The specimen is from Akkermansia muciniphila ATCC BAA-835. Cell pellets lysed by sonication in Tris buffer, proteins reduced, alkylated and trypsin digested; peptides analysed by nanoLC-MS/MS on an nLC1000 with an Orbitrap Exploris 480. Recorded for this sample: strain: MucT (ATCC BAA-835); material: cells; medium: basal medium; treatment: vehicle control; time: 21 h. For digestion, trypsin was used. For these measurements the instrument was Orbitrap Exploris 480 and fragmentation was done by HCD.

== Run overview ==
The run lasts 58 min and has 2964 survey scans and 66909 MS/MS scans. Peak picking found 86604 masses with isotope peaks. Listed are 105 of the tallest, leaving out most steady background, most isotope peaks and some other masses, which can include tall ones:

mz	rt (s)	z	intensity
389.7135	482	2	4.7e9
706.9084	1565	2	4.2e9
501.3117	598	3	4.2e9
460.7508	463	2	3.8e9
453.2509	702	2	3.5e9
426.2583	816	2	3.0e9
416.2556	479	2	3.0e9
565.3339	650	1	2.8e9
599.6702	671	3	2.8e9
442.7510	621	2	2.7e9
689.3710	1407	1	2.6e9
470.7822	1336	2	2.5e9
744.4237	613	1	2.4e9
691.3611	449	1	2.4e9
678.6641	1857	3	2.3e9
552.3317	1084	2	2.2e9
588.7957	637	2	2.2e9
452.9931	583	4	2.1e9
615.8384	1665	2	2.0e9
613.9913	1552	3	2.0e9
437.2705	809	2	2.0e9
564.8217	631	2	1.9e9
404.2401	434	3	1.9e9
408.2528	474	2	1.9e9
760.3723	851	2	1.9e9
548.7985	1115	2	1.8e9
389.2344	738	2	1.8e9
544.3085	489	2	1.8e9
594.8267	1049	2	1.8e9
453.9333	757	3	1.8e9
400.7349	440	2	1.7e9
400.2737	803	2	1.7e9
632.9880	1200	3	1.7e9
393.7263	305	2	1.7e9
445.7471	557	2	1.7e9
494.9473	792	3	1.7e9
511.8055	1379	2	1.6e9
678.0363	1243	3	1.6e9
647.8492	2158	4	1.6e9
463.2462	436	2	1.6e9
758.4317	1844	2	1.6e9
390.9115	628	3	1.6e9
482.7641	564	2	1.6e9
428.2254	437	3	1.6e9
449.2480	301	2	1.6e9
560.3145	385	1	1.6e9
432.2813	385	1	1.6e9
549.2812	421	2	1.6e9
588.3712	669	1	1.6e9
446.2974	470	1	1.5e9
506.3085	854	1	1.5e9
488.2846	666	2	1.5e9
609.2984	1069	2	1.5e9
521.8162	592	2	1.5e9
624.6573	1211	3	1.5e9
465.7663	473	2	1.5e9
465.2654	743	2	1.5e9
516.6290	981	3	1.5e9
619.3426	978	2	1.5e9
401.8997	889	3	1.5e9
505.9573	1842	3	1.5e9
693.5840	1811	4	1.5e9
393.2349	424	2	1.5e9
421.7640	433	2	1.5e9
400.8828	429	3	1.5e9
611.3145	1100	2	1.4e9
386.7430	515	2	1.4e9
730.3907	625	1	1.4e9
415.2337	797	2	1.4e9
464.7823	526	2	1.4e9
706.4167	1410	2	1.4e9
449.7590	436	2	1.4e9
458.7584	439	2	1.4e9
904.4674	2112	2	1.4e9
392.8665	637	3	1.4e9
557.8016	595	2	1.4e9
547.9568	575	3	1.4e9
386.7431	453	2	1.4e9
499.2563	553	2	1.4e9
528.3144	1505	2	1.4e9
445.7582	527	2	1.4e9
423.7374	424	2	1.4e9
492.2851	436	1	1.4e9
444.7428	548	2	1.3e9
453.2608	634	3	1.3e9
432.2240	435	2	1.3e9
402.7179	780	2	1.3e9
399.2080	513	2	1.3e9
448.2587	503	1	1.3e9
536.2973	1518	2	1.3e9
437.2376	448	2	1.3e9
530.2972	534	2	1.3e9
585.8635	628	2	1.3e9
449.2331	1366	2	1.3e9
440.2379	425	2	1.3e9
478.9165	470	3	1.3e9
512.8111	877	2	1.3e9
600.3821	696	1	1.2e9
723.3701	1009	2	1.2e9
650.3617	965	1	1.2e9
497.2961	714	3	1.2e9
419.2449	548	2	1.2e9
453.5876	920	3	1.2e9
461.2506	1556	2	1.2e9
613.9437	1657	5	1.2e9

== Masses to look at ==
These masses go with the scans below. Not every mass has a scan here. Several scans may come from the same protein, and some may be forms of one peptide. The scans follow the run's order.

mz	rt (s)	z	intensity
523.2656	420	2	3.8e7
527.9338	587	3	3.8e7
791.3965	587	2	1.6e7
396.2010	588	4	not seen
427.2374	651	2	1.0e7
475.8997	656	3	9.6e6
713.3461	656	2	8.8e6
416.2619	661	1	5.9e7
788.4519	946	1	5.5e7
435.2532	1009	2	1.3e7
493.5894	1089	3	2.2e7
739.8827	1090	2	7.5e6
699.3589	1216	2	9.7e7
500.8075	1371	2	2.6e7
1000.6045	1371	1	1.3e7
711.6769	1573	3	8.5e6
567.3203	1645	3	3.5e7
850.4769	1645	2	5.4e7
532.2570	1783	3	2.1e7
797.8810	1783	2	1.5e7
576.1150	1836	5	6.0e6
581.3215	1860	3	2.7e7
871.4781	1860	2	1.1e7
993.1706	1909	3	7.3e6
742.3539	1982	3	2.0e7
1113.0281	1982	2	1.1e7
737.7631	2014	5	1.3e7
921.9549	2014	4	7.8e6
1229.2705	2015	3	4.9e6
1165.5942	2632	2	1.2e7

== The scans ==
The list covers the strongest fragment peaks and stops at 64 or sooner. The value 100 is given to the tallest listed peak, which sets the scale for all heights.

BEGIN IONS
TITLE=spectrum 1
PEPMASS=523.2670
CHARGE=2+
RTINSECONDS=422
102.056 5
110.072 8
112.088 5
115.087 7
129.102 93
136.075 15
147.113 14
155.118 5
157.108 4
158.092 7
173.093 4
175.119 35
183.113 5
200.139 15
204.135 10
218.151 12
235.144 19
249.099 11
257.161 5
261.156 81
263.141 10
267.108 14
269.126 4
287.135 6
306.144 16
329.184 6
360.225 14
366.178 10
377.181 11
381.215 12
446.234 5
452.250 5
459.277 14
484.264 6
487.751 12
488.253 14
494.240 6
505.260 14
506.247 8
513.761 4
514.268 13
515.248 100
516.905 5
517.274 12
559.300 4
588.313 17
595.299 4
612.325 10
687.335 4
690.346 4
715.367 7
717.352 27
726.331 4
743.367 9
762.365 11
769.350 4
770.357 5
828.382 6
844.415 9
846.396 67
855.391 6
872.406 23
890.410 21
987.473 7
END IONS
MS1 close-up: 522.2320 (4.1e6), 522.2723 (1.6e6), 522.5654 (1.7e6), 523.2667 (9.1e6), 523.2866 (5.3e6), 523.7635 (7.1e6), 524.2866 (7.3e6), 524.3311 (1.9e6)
Annotated peaks:
y(8)	846.396
y(1)	175.119
y(7)	717.352
y(6)	588.313
b(2)	200.139
y(9)^2+ 13C	488.253
precursor-H2O^2+	514.268
y(9)^2+	487.751
y(5)	517.274
y(1)-NH3	158.092
b(3)	329.184
y(8)-H2O	828.382
y(2)-NH3	287.135
y(4)	446.234
imm R-NH3	112.088
b(2)-NH3	183.113
imm E	102.056
y(1)-H2O	157.108
Sequence: AKEEAAAAER - 99%

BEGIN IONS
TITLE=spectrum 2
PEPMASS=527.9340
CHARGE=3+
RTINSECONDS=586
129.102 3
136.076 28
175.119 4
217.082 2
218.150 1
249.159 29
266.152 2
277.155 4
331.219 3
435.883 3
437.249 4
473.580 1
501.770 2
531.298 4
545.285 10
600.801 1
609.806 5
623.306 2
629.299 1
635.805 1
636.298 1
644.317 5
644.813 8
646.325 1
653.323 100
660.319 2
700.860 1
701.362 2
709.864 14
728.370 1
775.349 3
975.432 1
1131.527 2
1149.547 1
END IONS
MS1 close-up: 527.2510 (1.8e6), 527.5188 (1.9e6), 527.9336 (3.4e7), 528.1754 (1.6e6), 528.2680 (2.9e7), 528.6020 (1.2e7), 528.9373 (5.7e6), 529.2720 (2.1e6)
Annotated peaks:
y(11)^2+	653.323
a(2)	249.159
imm Y	136.076
y(12)^2+	709.864
y(9)^2+	545.285
y(11)-NH3^2+	644.813
y(10)^2+	609.806
y(11)-H2O^2+	644.317
y(1)	175.119
y(4)	531.298
y(7)^2+	437.249
b(2)	277.155
y(2)	331.219
y(11)^3+	435.883
y(4)^2+	266.152
y(8)^2+	501.770
int(SE)	217.082
y(12)-H2O^2+ 13C	701.362
y(6)-NH3	728.370
y(12)^3+	473.580
y(5)	646.325
y(5)-NH3	629.299
y(12)-H2O^2+	700.860
y(10)-H2O^2+	600.801
Sequence: YISESEKVDAERR - 99%

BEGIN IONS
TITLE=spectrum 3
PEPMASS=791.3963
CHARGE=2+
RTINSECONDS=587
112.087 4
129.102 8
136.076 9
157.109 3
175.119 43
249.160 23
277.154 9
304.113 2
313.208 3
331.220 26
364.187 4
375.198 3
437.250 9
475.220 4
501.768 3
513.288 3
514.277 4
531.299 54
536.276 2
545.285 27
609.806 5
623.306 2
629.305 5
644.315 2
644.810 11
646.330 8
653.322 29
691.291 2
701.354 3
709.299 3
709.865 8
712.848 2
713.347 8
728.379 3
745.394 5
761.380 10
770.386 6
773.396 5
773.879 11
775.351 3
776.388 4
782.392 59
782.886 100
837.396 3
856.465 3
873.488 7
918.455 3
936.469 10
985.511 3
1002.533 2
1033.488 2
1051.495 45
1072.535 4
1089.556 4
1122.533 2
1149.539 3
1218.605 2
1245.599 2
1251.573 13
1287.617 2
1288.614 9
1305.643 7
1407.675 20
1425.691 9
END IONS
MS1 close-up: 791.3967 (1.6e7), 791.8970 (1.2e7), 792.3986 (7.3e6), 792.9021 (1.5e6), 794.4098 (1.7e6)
The same neutral mass as scan 2, at another charge and at about the same time. Shared peaks include scan 2's y(4), y(5), y(7)^2+, y(8)^2+, y(9)^2+, y(10)^2+, y(11)^2+ and y(12)^2+.
Annotated peaks:
precursor-NH3^2+	782.886
precursor-H2O^2+	782.392
y(4)	531.299
b(9)	1051.495
y(1)	175.119
y(11)^2+	653.322
y(9)^2+	545.285
y(2)	331.220
a(2)	249.160
b(12)	1407.675
b(11)	1251.573
y(11)-NH3^2+	644.810
b(8)	936.469
y(7)^2+	437.250
y(11)-NH3	1288.614
imm Y	136.076
b(2)	277.154
y(5)	646.330
y(12)^2+	709.865
y(11)	1305.643
y(7)	873.488
y(5)-NH3	629.305
y(6)	745.394
y(10)^2+	609.806
y(9)	1089.556
y(4)-NH3	514.277
imm R-NH3	112.087
y(9)-NH3	1072.535
b(4)-H2O	475.220
b(3)	364.187
y(12)-NH3^2+	701.354
b(7)	837.396
b(6)	709.299
y(7)-NH3	856.465
y(2)-H2O	313.208
b(8)-H2O	918.455
y(8)^2+	501.768
y(1)-H2O	157.109
y(4)-H2O	513.288
y(8)-NH3	985.511
y(8)	1002.533
b(6)-H2O	691.291
b(10)	1122.533
y(11)-H2O^2+	644.315
y(9)-H2O^2+	536.276
y(11)-H2O	1287.617
int(SES)	304.113
b(9)-H2O	1033.488
y(10)	1218.605
Sequence: YISESEKVDAERR - 99%

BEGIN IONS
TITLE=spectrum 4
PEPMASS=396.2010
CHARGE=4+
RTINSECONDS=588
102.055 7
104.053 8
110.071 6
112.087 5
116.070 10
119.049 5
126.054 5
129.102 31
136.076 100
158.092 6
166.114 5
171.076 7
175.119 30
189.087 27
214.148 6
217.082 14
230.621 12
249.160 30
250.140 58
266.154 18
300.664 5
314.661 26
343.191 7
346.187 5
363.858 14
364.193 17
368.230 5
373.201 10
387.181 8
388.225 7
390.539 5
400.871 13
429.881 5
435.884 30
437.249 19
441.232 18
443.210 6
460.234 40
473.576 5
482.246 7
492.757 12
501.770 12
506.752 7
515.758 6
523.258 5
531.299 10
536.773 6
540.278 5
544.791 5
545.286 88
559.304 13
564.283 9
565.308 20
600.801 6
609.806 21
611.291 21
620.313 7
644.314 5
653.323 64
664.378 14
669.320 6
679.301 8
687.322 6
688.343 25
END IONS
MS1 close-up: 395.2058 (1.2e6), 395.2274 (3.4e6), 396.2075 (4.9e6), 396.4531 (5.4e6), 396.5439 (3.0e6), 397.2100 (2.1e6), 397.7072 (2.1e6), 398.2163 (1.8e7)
Same neutral mass as scan 3, at another charge and at about the same time. Recurring here: scan 3's y(1), y(4), y(7)^2+, y(8)^2+, y(9)^2+, y(10)^2+ and y(11)^2+.
Annotated peaks:
imm Y	136.076
y(9)^2+	545.286
y(11)^2+	653.323
a(2)	249.160
y(1)	175.119
y(11)^3+	435.884
int(SE-CO)	189.087
y(5)-H2O^2+	314.661
y(10)^2+	609.806
y(7)^2+	437.249
y(4)^2+	266.154
y(9)^3+ 13C	364.193
int(SE)	217.082
y(9)^3+	363.858
y(8)^2+	501.770
y(4)	531.299
y(6)^2+	373.201
imm E	102.055
y(10)-H2O^2+	600.801
y(9)-NH3^2+	536.773
y(1)-NH3	158.092
y(2)^2+	166.114
y(12)^3+	473.576
y(11)-H2O^2+	644.314
imm R-NH3	112.087
Sequence: YISESEKVDAERR - 99%

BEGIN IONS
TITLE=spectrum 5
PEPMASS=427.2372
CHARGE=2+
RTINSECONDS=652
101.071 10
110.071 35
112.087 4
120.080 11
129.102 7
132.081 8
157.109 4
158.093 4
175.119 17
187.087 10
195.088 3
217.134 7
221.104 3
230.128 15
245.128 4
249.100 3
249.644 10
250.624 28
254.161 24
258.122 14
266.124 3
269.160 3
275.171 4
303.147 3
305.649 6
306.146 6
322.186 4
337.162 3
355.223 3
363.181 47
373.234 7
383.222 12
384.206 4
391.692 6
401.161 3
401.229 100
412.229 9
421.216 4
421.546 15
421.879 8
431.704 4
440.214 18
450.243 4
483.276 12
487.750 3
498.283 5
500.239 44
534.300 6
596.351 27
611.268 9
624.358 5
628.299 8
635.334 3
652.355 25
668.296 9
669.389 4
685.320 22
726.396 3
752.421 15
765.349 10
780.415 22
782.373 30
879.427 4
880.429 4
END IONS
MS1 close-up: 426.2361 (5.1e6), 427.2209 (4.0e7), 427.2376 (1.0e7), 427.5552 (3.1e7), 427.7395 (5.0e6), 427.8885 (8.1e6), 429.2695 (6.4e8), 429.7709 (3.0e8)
Annotated peaks:
imm H	110.071
y(5)	596.351
a(2)	230.128
b(2)	258.122
y(4)	483.276
imm Q	101.071
y(3)	412.229
y(1)-H2O	129.102
y(2)	275.171
Sequence: AWLAHQK - 98%
Likely also present: RPFPPGQHGMR (3+), giving y(1) 175.119, b(2) 254.161, y(3) 363.181, b(3) 401.229, b(4) 498.283, y(4) 500.239, y(5) 628.299, b(6) 652.355, y(6) 685.320, b(7) 780.415, y(7) 782.373, y(8) 879.427

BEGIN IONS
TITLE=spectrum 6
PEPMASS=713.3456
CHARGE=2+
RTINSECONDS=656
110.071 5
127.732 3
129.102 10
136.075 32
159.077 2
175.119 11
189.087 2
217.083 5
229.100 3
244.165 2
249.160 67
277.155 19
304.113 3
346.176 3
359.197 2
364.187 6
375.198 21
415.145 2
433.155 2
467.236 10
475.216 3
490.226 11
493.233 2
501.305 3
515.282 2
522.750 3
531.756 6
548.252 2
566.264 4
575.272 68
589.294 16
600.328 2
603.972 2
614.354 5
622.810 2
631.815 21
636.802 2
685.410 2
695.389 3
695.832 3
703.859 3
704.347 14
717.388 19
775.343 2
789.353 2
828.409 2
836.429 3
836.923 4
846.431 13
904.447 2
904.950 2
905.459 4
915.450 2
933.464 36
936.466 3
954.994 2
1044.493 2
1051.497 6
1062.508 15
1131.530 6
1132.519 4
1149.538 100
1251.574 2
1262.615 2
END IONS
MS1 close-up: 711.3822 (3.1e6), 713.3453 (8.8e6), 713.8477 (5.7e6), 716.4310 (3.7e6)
Relative to scan 4, the neutral mass is about 156.10 Da lighter. Shared peaks include scan 4's y(1). Moved by the same mass, divided by the ion's charge: that scan's y(4) to 375.198 (y(3) here), y(7)^2+ to 359.197 (y(6)^2+ here), y(9)^2+ to 467.236 (y(8)^2+ here), y(10)^2+ to 531.756 (y(9)^2+ here), y(11)^2+ to 575.272 (y(10)^2+ here).
Annotated peaks:
y(10)	1149.538
y(10)^2+	575.272
a(2)	249.160
y(8)	933.464
imm Y	136.075
y(3)	375.198
y(11)^2+	631.815
b(2)	277.155
y(6)	717.388
y(5)	589.294
y(9)	1062.508
precursor-H2O^2+	704.347
y(7)	846.431
y(4)	490.226
y(1)	175.119
y(8)^2+	467.236
b(3)	364.187
y(9)^2+	531.756
y(10)-H2O	1131.530
b(9)	1051.497
int(SE)	217.083
y(10)-H2O^2+	566.264
y(10)-NH3	1132.519
b(4)-H2O	475.216
b(8)	936.466
int(SES)	304.113
b(3)-H2O	346.176
y(9)-H2O^2+	522.750
b(4)	493.233
int(SE-CO)	189.087
y(9)-H2O	1044.493
y(11)	1262.615
int(SESE)	433.155
y(11)-H2O^2+	622.810
y(8)-H2O	915.450
b(11)	1251.574
y(6)^2+	359.197
Sequence: YISESEKVDAER - 99%

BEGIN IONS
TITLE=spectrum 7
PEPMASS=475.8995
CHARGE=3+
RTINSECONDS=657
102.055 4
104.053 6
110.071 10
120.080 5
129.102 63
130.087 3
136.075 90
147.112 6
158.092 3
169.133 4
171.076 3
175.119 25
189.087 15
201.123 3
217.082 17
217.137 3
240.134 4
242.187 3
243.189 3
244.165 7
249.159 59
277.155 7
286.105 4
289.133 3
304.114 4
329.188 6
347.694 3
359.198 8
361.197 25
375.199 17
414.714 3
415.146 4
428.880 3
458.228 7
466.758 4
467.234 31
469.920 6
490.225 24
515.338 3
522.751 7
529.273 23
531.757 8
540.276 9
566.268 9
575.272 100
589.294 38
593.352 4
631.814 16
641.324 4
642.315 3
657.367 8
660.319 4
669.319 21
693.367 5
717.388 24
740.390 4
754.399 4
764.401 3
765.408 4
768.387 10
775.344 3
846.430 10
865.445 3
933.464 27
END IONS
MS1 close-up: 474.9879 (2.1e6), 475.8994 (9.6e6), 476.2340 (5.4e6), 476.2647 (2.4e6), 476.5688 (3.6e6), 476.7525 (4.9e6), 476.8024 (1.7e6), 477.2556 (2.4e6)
Same neutral mass as scan 6, in a different charge state and at about the same time. The peaks in common include that scan's y(6), y(6)^2+, y(7), y(8), y(8)^2+, y(9)^2+, y(10)^2+ and y(11)^2+.
Annotated peaks:
y(10)^2+	575.272
imm Y	136.075
a(2)	249.159
y(5)	589.294
y(8)^2+	467.234
y(8)	933.464
y(1)	175.119
y(4)	490.225
y(6)	717.388
int(SE)	217.082
y(3)	375.199
y(11)^2+	631.814
int(SE-CO)	189.087
y(7)	846.430
y(10)-H2O^2+	566.268
y(9)^2+	531.757
y(6)^2+	359.198
y(8)-H2O^2+	458.228
y(9)-H2O^2+	522.751
b(2)	277.155
int(SES)	304.114
int(SES-H2O)	286.105
imm E	102.055
y(1)-NH3	158.092
int(IS)	201.123
y(7)-H2O^2+	414.714
Sequence: YISESEKVDAER - 99%

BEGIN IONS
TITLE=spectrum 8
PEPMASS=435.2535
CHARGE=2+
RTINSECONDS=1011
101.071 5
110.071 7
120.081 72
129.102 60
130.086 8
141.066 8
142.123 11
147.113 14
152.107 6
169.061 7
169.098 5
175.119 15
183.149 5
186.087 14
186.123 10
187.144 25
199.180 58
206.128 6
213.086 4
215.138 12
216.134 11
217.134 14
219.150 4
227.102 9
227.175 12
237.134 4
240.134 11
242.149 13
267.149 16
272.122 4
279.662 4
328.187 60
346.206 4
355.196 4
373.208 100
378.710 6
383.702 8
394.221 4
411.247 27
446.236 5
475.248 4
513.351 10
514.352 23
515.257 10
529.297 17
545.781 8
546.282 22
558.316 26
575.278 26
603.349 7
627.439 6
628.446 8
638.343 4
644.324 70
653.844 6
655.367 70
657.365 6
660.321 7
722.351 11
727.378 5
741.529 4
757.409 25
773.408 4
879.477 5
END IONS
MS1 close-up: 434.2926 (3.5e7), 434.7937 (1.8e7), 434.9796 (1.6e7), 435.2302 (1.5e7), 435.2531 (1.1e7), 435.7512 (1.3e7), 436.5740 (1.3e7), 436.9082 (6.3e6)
Annotated peaks:
imm F	120.081
y(5)	655.367
y(5)^2+	328.187
y(3)	411.247
y(4)	558.316
a(2)	187.144
y(1)	175.119
b(2)	215.138
imm H	110.071
y(6)^2+	378.710
y(4)^2+	279.662
y(5)-NH3	638.343
y(3)-NH3	394.221
Sequence: LTPFHVR - 98%
Likely also present: LLDGVPEK (2+), giving y(1) 147.113, b(2) 227.175, y(3) 373.208, y(5) 529.297, y(6) 644.324, y(7) 757.409

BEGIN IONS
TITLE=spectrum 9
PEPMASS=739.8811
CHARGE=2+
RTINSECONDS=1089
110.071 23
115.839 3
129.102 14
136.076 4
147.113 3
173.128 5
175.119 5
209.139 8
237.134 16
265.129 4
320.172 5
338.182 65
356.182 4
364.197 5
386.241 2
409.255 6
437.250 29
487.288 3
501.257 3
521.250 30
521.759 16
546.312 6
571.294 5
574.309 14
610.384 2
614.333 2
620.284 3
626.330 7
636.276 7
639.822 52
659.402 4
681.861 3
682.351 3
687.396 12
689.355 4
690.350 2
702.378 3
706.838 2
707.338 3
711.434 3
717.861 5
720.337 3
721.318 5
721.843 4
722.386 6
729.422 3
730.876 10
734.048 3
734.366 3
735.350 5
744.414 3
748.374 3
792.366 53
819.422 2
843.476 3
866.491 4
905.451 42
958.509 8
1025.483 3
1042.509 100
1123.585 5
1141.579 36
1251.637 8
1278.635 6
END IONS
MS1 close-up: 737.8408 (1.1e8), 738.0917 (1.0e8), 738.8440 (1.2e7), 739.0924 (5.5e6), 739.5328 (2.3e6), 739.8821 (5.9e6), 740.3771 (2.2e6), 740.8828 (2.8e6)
Annotated peaks:
y(10)	1042.509
b(3)	338.182
y(8)	792.366
y(12)^2+	639.822
y(9)	905.451
y(11)	1141.579
y(5)	521.250
b(4)	437.250
imm H	110.071
y(10)^2+	521.759
int(VH)	237.134
b(5)	574.309
b(6)	687.396
precursor-H2O^2+	730.876
int(VH-CO)	209.139
b(9)	958.509
y(6)	636.276
a(5)	546.312
a(4)	409.255
y(12)	1278.635
y(7)	735.350
b(3)-H2O	320.172
a(2)	173.128
y(11)^2+	571.294
y(1)	175.119
a(6)	659.402
y(13)^2+	689.355
y(10)-NH3	1025.483
b(8)	843.476
b(7)	744.414
Sequence: TVHVHLGVDTGMGR - 99%

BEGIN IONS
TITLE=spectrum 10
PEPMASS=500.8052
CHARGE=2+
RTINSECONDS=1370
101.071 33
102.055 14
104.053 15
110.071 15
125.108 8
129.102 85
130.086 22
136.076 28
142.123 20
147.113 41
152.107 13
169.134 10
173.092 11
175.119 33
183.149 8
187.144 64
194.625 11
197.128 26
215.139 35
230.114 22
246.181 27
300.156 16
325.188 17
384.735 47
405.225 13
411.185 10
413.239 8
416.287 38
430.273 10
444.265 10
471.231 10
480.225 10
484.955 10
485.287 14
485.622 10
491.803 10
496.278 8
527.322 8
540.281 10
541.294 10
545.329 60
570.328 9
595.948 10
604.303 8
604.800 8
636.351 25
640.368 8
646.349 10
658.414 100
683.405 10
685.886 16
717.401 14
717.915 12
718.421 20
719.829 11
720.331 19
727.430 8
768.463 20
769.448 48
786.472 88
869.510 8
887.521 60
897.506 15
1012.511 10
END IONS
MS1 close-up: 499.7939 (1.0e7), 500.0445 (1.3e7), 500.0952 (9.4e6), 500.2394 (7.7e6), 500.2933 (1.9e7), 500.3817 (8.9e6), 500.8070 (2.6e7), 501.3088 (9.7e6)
Annotated peaks:
y(6)	658.414
y(7)	786.472
y(1)-H2O	129.102
a(2)	187.144
y(8)	887.521
y(5)	545.329
y(7)-NH3	769.448
y(7)-H2O^2+	384.735
y(1)	147.113
y(4)	416.287
b(2)	215.139
imm Q	101.071
y(2)	246.181
b(2)-H2O	197.128
int(TQ)	230.114
y(1)-NH3	130.086
y(7)-H2O	768.463
b(3)-H2O	325.188
int(IEG)	300.156
imm E	102.055
y(8)^2+	444.265
precursor-H2O^2+	491.803
y(5)-H2O	527.322
int(IEGI)	413.239
y(8)-H2O	869.510
Sequence: LTQIEGIVK - 99%

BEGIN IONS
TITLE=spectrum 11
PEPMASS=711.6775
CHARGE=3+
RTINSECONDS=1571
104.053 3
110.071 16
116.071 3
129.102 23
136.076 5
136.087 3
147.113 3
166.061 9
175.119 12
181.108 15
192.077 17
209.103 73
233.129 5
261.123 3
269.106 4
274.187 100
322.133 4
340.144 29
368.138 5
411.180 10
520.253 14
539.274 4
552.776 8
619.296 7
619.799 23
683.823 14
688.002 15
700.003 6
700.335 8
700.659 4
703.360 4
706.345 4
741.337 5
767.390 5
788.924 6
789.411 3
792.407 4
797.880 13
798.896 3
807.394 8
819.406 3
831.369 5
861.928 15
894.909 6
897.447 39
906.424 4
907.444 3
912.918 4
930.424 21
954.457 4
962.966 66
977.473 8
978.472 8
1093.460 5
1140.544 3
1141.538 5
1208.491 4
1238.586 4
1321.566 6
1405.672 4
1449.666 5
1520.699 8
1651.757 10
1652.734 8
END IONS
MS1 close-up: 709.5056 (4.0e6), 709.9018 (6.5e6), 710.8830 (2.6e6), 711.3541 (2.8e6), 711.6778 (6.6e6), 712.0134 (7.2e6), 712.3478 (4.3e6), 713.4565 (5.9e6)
Annotated peaks:
y(2)	274.187
b(2)	209.103
y(16)^2+	962.966
y(15)^2+	897.447
b(3)	340.144
b(16)^2+	930.424
imm H	110.071
a(2)	181.108
y(14)^2+	861.928
y(17)^3+	688.002
y(4)	520.253
y(11)^2+	683.823
y(13)^2+	797.880
y(1)	175.119
b(4)	411.180
y(9)^2+	552.776
b(14)^2+	807.394
y(12)^2+	741.337
b(7)	767.390
b(3)-H2O	322.133
y(16)-NH3^2+	954.457
int(HM)	269.106
b(5)	539.274
imm M	104.053
y(7)	819.406
Sequence: AHMAKIDFDREALDMDVR - 99%

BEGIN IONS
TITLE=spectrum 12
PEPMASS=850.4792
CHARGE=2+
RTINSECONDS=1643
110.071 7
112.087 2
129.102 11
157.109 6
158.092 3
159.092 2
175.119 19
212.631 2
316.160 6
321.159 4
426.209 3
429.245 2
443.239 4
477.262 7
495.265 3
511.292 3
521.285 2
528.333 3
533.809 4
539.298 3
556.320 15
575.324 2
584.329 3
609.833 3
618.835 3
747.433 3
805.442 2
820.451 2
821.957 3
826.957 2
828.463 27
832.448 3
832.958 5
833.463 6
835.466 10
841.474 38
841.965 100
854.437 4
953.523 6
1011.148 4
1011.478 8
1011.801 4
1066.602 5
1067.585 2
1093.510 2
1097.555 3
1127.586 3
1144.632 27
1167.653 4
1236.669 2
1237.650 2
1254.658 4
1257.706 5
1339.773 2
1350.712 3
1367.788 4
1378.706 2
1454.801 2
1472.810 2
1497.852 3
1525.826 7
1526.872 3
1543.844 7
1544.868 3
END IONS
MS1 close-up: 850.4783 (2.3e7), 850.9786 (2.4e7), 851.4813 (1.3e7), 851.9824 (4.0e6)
Annotated peaks:
precursor-NH3^2+	841.965
precursor-H2O^2+	841.474
y(11)	1144.632
y(1)	175.119
b(5)	556.320
y(15)	1543.844
b(15)	1525.826
b(9)^2+	477.262
y(3)-NH3	316.160
b(9)	953.523
y(1)-H2O	157.109
b(10)	1066.602
y(12)	1257.706
b(11)	1167.653
b(12)	1254.658
b(13)	1367.788
b(10)^2+	533.809
b(4)	443.239
b(8)	854.437
b(4)-NH3	426.209
b(5)-NH3	539.298
b(12)-H2O^2+	618.835
y(11)-NH3	1127.586
y(1)-NH3	158.092
b(11)^2+	584.329
y(7)	747.433
b(13)-NH3	1350.712
imm R-NH3	112.087
y(14)	1472.810
a(13)	1339.773
b(11)-H2O^2+	575.324
b(12)-H2O	1236.669
b(14)	1454.801
b(12)-NH3	1237.650
y(4)-NH3	429.245
Sequence: RANTIPSNVLTSISAR - 99%

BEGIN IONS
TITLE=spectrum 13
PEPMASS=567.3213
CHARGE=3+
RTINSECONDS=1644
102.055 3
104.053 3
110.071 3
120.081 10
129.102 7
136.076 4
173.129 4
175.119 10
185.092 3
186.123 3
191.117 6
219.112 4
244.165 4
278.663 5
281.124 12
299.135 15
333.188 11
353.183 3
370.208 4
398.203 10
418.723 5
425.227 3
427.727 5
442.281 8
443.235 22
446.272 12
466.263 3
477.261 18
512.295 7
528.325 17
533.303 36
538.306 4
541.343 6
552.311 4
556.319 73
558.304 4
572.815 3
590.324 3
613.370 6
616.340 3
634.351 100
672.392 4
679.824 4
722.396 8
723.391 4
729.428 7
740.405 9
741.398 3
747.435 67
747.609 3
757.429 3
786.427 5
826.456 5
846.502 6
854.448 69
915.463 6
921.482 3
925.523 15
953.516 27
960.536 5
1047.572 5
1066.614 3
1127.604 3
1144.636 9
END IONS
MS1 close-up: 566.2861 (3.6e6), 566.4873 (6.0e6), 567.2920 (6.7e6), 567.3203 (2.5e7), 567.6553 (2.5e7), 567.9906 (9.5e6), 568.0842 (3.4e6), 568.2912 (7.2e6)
The same neutral mass as scan 12, at another charge and at about the same time. Shared peaks include that scan's b(4), b(5), b(8), b(9), b(9)^2+, y(1), y(7) and y(11).
Annotated peaks:
y(6)	634.351
b(5)	556.319
b(8)	854.448
y(7)	747.435
y(5)	533.303
b(9)	953.516
b(4)	443.235
b(9)^2+	477.261
a(5)	528.325
a(9)	925.523
int(PSN)	299.135
int(PSN-H2O)	281.124
y(4)	446.272
y(3)	333.188
y(1)	175.119
int(PSNV)	398.203
b(7)	740.405
y(11)	1144.636
b(7)-H2O	722.396
y(7)-H2O	729.428
y(8)	846.502
y(10)	1047.572
y(9)	960.536
b(8)^2+	427.727
b(8)-H2O^2+	418.723
b(5)^2+	278.663
a(8)	826.456
b(5)-H2O	538.306
y(11)-NH3	1127.604
y(11)^2+	572.815
int(PS)	185.092
b(4)-H2O	425.227
y(6)-H2O	616.340
Sequence: RANTIPSNVLTSISAR - 99%

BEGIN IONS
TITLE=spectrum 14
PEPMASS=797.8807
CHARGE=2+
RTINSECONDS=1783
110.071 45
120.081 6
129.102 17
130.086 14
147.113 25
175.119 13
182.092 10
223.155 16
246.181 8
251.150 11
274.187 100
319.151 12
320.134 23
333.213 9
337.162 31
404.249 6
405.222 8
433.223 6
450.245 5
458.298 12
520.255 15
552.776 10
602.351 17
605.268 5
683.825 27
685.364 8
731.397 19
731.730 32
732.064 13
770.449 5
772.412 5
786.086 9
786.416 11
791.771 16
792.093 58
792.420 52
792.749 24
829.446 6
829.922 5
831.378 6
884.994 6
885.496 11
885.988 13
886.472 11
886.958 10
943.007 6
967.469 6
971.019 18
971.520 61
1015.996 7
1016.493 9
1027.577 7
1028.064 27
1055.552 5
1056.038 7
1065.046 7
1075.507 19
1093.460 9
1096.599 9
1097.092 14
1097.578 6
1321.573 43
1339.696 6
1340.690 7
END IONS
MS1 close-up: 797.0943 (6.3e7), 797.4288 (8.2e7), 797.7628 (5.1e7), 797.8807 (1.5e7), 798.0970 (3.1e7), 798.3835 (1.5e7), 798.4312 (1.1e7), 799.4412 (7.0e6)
Against scan 11, this peptide measures about 538.26 Da lighter. Recurring here: that scan's y(1), y(2), y(4), y(9)^2+ and y(11)^2+.
Annotated peaks:
y(2)	274.187
b(11)	1321.573
y(11)^2+	683.825
b(9)	1075.507
y(4)	520.255
y(1)	175.119
y(9)^2+	552.776
imm F	120.081
Sequence: IDFDREALDMDVR - 90%
Likely also present: QAHIGDIITCHIRESIPTASVK (3+), giving y(1) 147.113, y(2) 246.181, y(3) 333.213, b(3) 337.162, y(4) 404.249, b(4) 450.245, y(6) 602.351

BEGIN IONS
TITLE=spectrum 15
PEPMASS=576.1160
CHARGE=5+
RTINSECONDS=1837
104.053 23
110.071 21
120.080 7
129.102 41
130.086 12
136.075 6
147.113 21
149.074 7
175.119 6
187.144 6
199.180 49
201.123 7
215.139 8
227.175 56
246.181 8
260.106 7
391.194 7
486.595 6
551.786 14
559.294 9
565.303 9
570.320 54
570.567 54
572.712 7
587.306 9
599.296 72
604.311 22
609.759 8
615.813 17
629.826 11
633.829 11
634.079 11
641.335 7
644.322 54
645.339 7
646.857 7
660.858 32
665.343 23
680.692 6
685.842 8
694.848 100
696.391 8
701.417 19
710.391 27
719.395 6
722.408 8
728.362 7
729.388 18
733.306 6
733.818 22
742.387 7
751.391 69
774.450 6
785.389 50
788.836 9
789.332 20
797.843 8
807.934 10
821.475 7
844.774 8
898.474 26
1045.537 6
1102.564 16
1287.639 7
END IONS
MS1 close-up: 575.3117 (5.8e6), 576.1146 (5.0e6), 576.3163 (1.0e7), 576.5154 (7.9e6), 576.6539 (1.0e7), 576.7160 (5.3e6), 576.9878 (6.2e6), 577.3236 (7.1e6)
Annotated peaks:
b(5)	599.296
y(1)-H2O	129.102
b(11)^2+	660.858
b(12)^2+	710.391
imm M	104.053
y(13)^2+	665.343
b(10)^2+	604.311
imm H	110.071
y(1)	147.113
y(7)	701.417
y(14)^2+	729.388
y(1)-NH3	130.086
y(12)^2+	629.826
y(11)^2+	565.303
b(23)^3+	844.774
y(2)	246.181
precursor-NH3^5+	572.712
b(2)-NH3^2+	120.080
y(14)^3+	486.595
imm Y	136.075
Sequence: RVMPDHRLMAIVKAEAYGHGLEGVVK - 90%

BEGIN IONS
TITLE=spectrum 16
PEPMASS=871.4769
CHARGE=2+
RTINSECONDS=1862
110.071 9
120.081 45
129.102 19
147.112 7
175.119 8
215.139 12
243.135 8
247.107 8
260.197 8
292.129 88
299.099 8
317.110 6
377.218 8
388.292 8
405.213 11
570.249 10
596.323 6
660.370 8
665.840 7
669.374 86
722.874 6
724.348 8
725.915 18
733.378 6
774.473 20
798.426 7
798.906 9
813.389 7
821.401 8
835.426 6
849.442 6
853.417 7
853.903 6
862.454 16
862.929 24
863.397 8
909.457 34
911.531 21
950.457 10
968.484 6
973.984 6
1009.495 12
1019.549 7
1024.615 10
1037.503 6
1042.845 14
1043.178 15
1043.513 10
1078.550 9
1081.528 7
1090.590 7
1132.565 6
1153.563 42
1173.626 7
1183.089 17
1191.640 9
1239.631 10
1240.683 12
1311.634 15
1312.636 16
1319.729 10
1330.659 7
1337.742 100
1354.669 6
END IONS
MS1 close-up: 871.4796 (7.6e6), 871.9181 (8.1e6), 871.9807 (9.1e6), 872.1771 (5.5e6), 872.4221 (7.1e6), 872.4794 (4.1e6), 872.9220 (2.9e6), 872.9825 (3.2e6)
Annotated peaks:
y(12)	1337.742
b(3)	292.129
y(12)^2+	669.374
imm F	120.081
y(8)	911.531
y(7)	774.473
y(1)-H2O	129.102
y(13)^2+	725.915
int(LT)	215.139
y(11)	1240.683
b(4)	405.213
y(9)	1024.615
b(12)	1239.631
y(12)-H2O	1319.729
imm H	110.071
y(12)-H2O^2+	660.370
int(EL)	243.135
a(4)	377.218
y(2)	260.197
y(3)	388.292
y(1)	147.112
b(15)^2+	798.426
b(9)	968.484
b(13)	1354.669
Sequence: SGFLPSELHGLTDKLK - 99%

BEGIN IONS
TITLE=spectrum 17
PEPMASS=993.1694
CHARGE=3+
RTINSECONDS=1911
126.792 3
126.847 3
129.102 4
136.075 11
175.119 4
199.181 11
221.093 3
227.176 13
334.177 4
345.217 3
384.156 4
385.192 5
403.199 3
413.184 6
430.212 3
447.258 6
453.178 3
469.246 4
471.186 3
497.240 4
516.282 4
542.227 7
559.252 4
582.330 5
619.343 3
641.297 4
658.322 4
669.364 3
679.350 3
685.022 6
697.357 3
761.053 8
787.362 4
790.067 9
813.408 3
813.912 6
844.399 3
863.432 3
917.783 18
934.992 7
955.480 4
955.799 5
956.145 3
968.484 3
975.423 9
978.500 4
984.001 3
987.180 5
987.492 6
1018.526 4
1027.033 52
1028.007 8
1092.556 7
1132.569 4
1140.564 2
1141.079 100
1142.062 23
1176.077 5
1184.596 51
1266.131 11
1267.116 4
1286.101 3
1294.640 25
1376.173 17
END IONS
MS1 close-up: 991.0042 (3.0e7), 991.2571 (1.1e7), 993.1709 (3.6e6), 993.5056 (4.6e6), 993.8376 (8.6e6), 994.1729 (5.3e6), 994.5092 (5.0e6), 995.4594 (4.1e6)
Annotated peaks:
y(19)^2+	1141.079
y(17)^2+	1027.033
y(20)^2+	1184.596
y(22)^2+	1294.640
y(23)^3+	917.783
y(23)^2+	1376.173
b(2)	227.176
a(2)	199.181
y(21)^2+	1266.131
imm Y	136.075
y(15)^2+	934.992
y(18)^2+	1092.556
int(SPMP)	413.184
b(4)	447.258
precursor-NH3^3+	987.492
y(20)-NH3^2+	1176.077
precursor-H2O^3+	987.180
int(LYG)	334.177
y(16)^2+	978.500
int(LYGY)	497.240
y(24)^3+	955.480
y(19)-NH3^2+	1132.569
y(17)-NH3^2+	1018.526
int(PSPYN)	559.252
int(YGY)	384.156
y(1)	175.119
int(YGYS)	471.186
y(22)^3+	863.432
b(6)	697.357
y(10)^2+	619.343
y(8)	968.484
a(6)	669.364
int(YG)	221.093
b(6)-H2O	679.350
Sequence: ILYGYSPMPSPYNKELRPTMTLYSR - 99%

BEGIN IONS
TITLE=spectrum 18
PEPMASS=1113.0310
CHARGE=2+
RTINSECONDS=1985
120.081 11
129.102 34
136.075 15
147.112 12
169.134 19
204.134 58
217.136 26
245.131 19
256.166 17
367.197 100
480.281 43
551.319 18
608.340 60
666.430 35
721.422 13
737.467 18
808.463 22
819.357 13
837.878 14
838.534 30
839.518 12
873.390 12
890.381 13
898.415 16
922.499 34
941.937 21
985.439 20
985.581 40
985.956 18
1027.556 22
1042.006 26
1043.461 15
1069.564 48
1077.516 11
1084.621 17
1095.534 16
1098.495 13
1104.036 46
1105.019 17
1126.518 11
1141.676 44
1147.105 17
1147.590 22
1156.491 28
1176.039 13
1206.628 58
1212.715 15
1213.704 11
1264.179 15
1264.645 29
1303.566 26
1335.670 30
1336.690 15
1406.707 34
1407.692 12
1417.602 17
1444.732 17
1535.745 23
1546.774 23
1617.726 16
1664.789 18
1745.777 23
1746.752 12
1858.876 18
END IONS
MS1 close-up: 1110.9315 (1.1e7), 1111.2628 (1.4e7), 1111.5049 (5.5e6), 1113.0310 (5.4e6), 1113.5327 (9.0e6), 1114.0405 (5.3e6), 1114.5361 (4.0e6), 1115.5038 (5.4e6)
Annotated peaks:
y(3)	367.197
y(6)	608.340
y(11)	1206.628
y(2)	204.134
y(10)	1069.564
precursor-H2O^2+	1104.036
y(4)	480.281
y(13)	1406.707
y(9)	922.499
y(1)-H2O	129.102
y(12)	1335.670
b(11)	1156.491
y(19)^2+	1042.006
b(12)	1303.566
y(14)	1535.745
b(17)	1745.777
y(8)	808.463
y(17)^2+	941.937
y(18)^2+	985.439
b(18)	1858.876
y(15)	1664.789
y(5)	551.319
b(3)	256.166
b(13)	1417.602
b(15)	1617.726
y(16)^2+	898.415
imm Y	136.075
b(16)^2+	837.878
b(8)	819.357
y(7)	721.422
b(9)	890.381
y(1)	147.112
b(17)^2+	873.390
imm F	120.081
y(20)^2+	1077.516
Sequence: AALSSMEEAEHFNSLGALYGK - 99%

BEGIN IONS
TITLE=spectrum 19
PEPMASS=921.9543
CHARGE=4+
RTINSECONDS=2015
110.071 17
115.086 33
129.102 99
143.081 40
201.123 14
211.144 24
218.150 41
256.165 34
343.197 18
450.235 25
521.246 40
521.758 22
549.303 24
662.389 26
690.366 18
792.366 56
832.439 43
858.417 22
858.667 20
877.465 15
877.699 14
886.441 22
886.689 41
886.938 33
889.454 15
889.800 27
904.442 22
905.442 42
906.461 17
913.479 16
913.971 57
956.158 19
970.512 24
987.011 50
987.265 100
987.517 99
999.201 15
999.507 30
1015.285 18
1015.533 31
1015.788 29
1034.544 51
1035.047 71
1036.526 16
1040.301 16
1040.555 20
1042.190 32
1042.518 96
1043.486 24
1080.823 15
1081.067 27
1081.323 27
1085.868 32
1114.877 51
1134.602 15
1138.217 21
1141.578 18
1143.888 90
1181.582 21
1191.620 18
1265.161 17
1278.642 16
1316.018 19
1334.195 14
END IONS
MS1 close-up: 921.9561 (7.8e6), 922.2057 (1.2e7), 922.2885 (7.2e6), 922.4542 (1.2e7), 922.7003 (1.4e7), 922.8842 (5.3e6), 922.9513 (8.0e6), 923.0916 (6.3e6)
Compared with scan 9, this peptide measures about 2206.04 Da heavier. The peaks in common include that scan's y(5), y(8), y(9), y(10), y(10)^2+, y(11) and y(12).
Annotated peaks:
y(10)	1042.518
y(32)^3+	1143.888
y(20)^2+ 13C	1035.047
y(17)^2+	913.971
y(8)	792.366
y(31)^3+	1114.877
y(20)^2+	1034.544
y(16)^2+	832.439
y(9)	905.442
y(33)^4+ 13C	886.689
y(5)	521.246
b(2)	143.081
b(3)	256.165
y(33)^4+ 13C2	886.938
a(2)	115.086
y(29)^3+	1042.190
y(30)^3+	1085.868
int(YGKT)	450.235
y(18)^2+	970.512
y(33)^4+	886.441
y(10)^2+	521.758
y(33)^3+	1181.582
y(27)^3+	956.158
y(23)^2+	1191.620
y(11)	1141.578
b(4)	343.197
y(24)^2+	1265.161
imm H	110.071
y(12)	1278.642
y(25)^3+	889.454
y(22)^2+	1134.602
int(LS)	201.123
Sequence: AALSSMEEAEHFNSLGALYGKTVHVHLGVDTGMGR - 99%

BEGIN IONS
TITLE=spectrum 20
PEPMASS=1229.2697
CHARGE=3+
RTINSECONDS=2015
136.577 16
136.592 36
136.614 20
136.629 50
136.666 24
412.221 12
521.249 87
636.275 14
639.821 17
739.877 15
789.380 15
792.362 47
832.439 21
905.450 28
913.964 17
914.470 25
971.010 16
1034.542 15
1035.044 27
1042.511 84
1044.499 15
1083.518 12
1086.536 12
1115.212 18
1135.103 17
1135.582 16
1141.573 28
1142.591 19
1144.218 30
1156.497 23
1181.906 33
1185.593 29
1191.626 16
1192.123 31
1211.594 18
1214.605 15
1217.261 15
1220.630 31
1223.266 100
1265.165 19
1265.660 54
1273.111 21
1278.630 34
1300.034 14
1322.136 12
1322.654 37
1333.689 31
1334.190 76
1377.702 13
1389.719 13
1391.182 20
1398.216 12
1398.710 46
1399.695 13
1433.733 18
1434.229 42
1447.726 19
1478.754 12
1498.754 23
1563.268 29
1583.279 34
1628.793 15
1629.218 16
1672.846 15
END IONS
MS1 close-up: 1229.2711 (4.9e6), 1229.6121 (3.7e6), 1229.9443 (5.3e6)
Annotated peaks:
precursor-H2O^3+	1223.266
y(5)	521.249
y(10)	1042.511
y(25)^2+	1334.190
y(24)^2+	1265.660
y(8)	792.362
y(26)^2+	1398.710
y(27)^2+	1434.229
b(25)^2+	1322.654
b(30)^2+	1583.279
y(12)	1278.630
y(33)^3+	1181.906
y(23)^2+	1192.123
y(32)^3+	1144.218
y(29)^2+	1563.268
y(9)	905.450
y(11)	1141.573
y(20)^2+ 13C	1035.044
y(17)^2+ 13C	914.470
b(11)	1156.497
y(28)^2+	1498.754
b(24)^2+	1273.111
y(16)^2+	832.439
b(26)^2+	1391.182
b(27)^2+	1447.726
y(17)^2+	913.964
y(12)^2+	639.821
y(20)^2+	1034.542
y(30)^2+	1628.793
y(14)^2+	739.877
y(6)	636.275
y(13)	1377.702
y(26)-H2O^2+	1389.719
y(14)	1478.754
b(5)-H2O	412.221
Sequence: AALSSMEEAEHFN(+0.98)SLGALYGKTVHVHLGVDTGMGR - 45% or AALSSMEEAEHFNSLGALYGKTVHVHLGVDTGMGR at M+1 - 10%
The extra dalton could be deamidation or an isotope peak.

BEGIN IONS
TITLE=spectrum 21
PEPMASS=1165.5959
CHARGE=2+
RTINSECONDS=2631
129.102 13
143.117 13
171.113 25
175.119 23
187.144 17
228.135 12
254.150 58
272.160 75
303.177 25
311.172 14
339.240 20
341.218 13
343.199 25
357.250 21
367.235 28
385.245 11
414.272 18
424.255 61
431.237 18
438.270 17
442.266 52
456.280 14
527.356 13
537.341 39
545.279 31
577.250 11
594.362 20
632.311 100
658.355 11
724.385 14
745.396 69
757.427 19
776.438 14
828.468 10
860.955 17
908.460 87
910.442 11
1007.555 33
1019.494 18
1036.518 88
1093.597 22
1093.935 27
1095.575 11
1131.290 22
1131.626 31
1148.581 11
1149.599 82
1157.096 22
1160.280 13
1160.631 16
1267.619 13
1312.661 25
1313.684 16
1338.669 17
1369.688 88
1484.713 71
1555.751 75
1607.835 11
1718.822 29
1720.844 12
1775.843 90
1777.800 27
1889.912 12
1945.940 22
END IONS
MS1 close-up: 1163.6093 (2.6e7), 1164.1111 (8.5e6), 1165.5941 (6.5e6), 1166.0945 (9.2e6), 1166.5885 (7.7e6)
Annotated peaks:
y(6)	632.311
y(16)	1775.843
y(12)	1369.688
y(9)	1036.518
y(8)	908.460
y(10)	1149.599
b(3)	272.160
y(14)	1555.751
y(13)	1484.713
y(7)	745.396
b(5)-H2O	424.255
b(3)-H2O	254.150
b(5)	442.266
b(6)-H2O	537.341
y(5)	545.279
y(15)	1718.822
b(4)-H2O	367.235
y(11)	1312.661
b(2)	171.113
int(ATIG)	343.199
y(3)	303.177
y(1)	175.119
y(18)	1945.940
a(4)	357.250
b(7)-H2O	594.362
b(8)-H2O	757.427
a(5)	414.272
y(4)	431.237
y(9)-NH3	1019.494
a(2)	143.117
int(IGIG)	341.218
int(GIG)	228.135
b(4)	385.245
b(9)-H2O	828.468
Sequence: VATIGIGYADGYLQYLSNQGAR - 99%

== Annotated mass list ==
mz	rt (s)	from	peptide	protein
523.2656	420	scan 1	AKEEAAAAER	Uncharacterized protein (B2UMW5)
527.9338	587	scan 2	YISESEKVDAERR	Uncharacterized protein (B2UMW5)
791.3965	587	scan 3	YISESEKVDAERR	Uncharacterized protein (B2UMW5)
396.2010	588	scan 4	YISESEKVDAERR	Uncharacterized protein (B2UMW5)
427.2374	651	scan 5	AWLAHQK	Uncharacterized protein (B2UMW5)
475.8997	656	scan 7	YISESEKVDAER	Uncharacterized protein (B2UMW5)
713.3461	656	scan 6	YISESEKVDAER	Uncharacterized protein (B2UMW5)
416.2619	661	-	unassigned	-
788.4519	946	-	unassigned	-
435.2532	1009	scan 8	LTPFHVR	Uncharacterized protein (B2UMW5)
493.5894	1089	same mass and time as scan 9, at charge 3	TVHVHLGVDTGMGR	Alanine racemase (B2UN53)
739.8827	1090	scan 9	TVHVHLGVDTGMGR	Alanine racemase (B2UN53)
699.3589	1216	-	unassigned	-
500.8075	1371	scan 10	LTQIEGIVK	Uncharacterized protein (B2UMW5)
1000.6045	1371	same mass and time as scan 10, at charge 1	LTQIEGIVK	Uncharacterized protein (B2UMW5)
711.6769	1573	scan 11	AHMAKIDFDREALDMDVR	Uncharacterized protein (B2UMW5)
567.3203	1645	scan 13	RANTIPSNVLTSISAR	Alanine racemase (B2UN53)
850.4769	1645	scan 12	RANTIPSNVLTSISAR	Alanine racemase (B2UN53)
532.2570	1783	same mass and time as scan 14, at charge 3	IDFDREALDMDVR	Uncharacterized protein (B2UMW5)
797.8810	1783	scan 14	IDFDREALDMDVR	Uncharacterized protein (B2UMW5)
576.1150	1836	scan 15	RVMPDHRLMAIVKAEAYGHGLEGVVK	Alanine racemase (B2UN53)
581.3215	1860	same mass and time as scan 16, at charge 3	SGFLPSELHGLTDKLK	Alanine racemase (B2UN53)
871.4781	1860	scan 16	SGFLPSELHGLTDKLK	Alanine racemase (B2UN53)
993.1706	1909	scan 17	ILYGYSPMPSPYNKELRPTMTLYSR	Alanine racemase (B2UN53)
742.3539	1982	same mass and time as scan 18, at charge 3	AALSSMEEAEHFNSLGALYGK	Alanine racemase (B2UN53)
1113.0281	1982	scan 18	AALSSMEEAEHFNSLGALYGK	Alanine racemase (B2UN53)
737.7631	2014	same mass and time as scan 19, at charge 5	AALSSMEEAEHFNSLGALYGKTVHVHLGVDTGMGR	Alanine racemase (B2UN53)
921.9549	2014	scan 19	AALSSMEEAEHFNSLGALYGKTVHVHLGVDTGMGR	Alanine racemase (B2UN53)
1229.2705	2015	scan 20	AALSSMEEAEHFN(+0.98)SLGALYGKTVHVHLGVDTGMGR (only a guess)	Alanine racemase (B2UN53), if the peptide is right
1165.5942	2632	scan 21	VATIGIGYADGYLQYLSNQGAR	Alanine racemase (B2UN53)

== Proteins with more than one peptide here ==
- Scans 1, 2, 3, 4, 5, 6, 7, 8, 10, 11 and 14: 8 peptides of Uncharacterized protein (Amuc_0332, B2UMW5). These scans cover residues 10-16, 60-66 and 75-124 of its 149 residues.
- Scans 9, 12, 13, 15, 16, 17, 18, 19 and 21: 8 peptides of Alanine racemase (Amuc_1850, B2UN53). These scans cover residues 27-52, 103-153, 224-248, 275-296 and 346-361 of its 367 residues. Scan 20 may belong here too.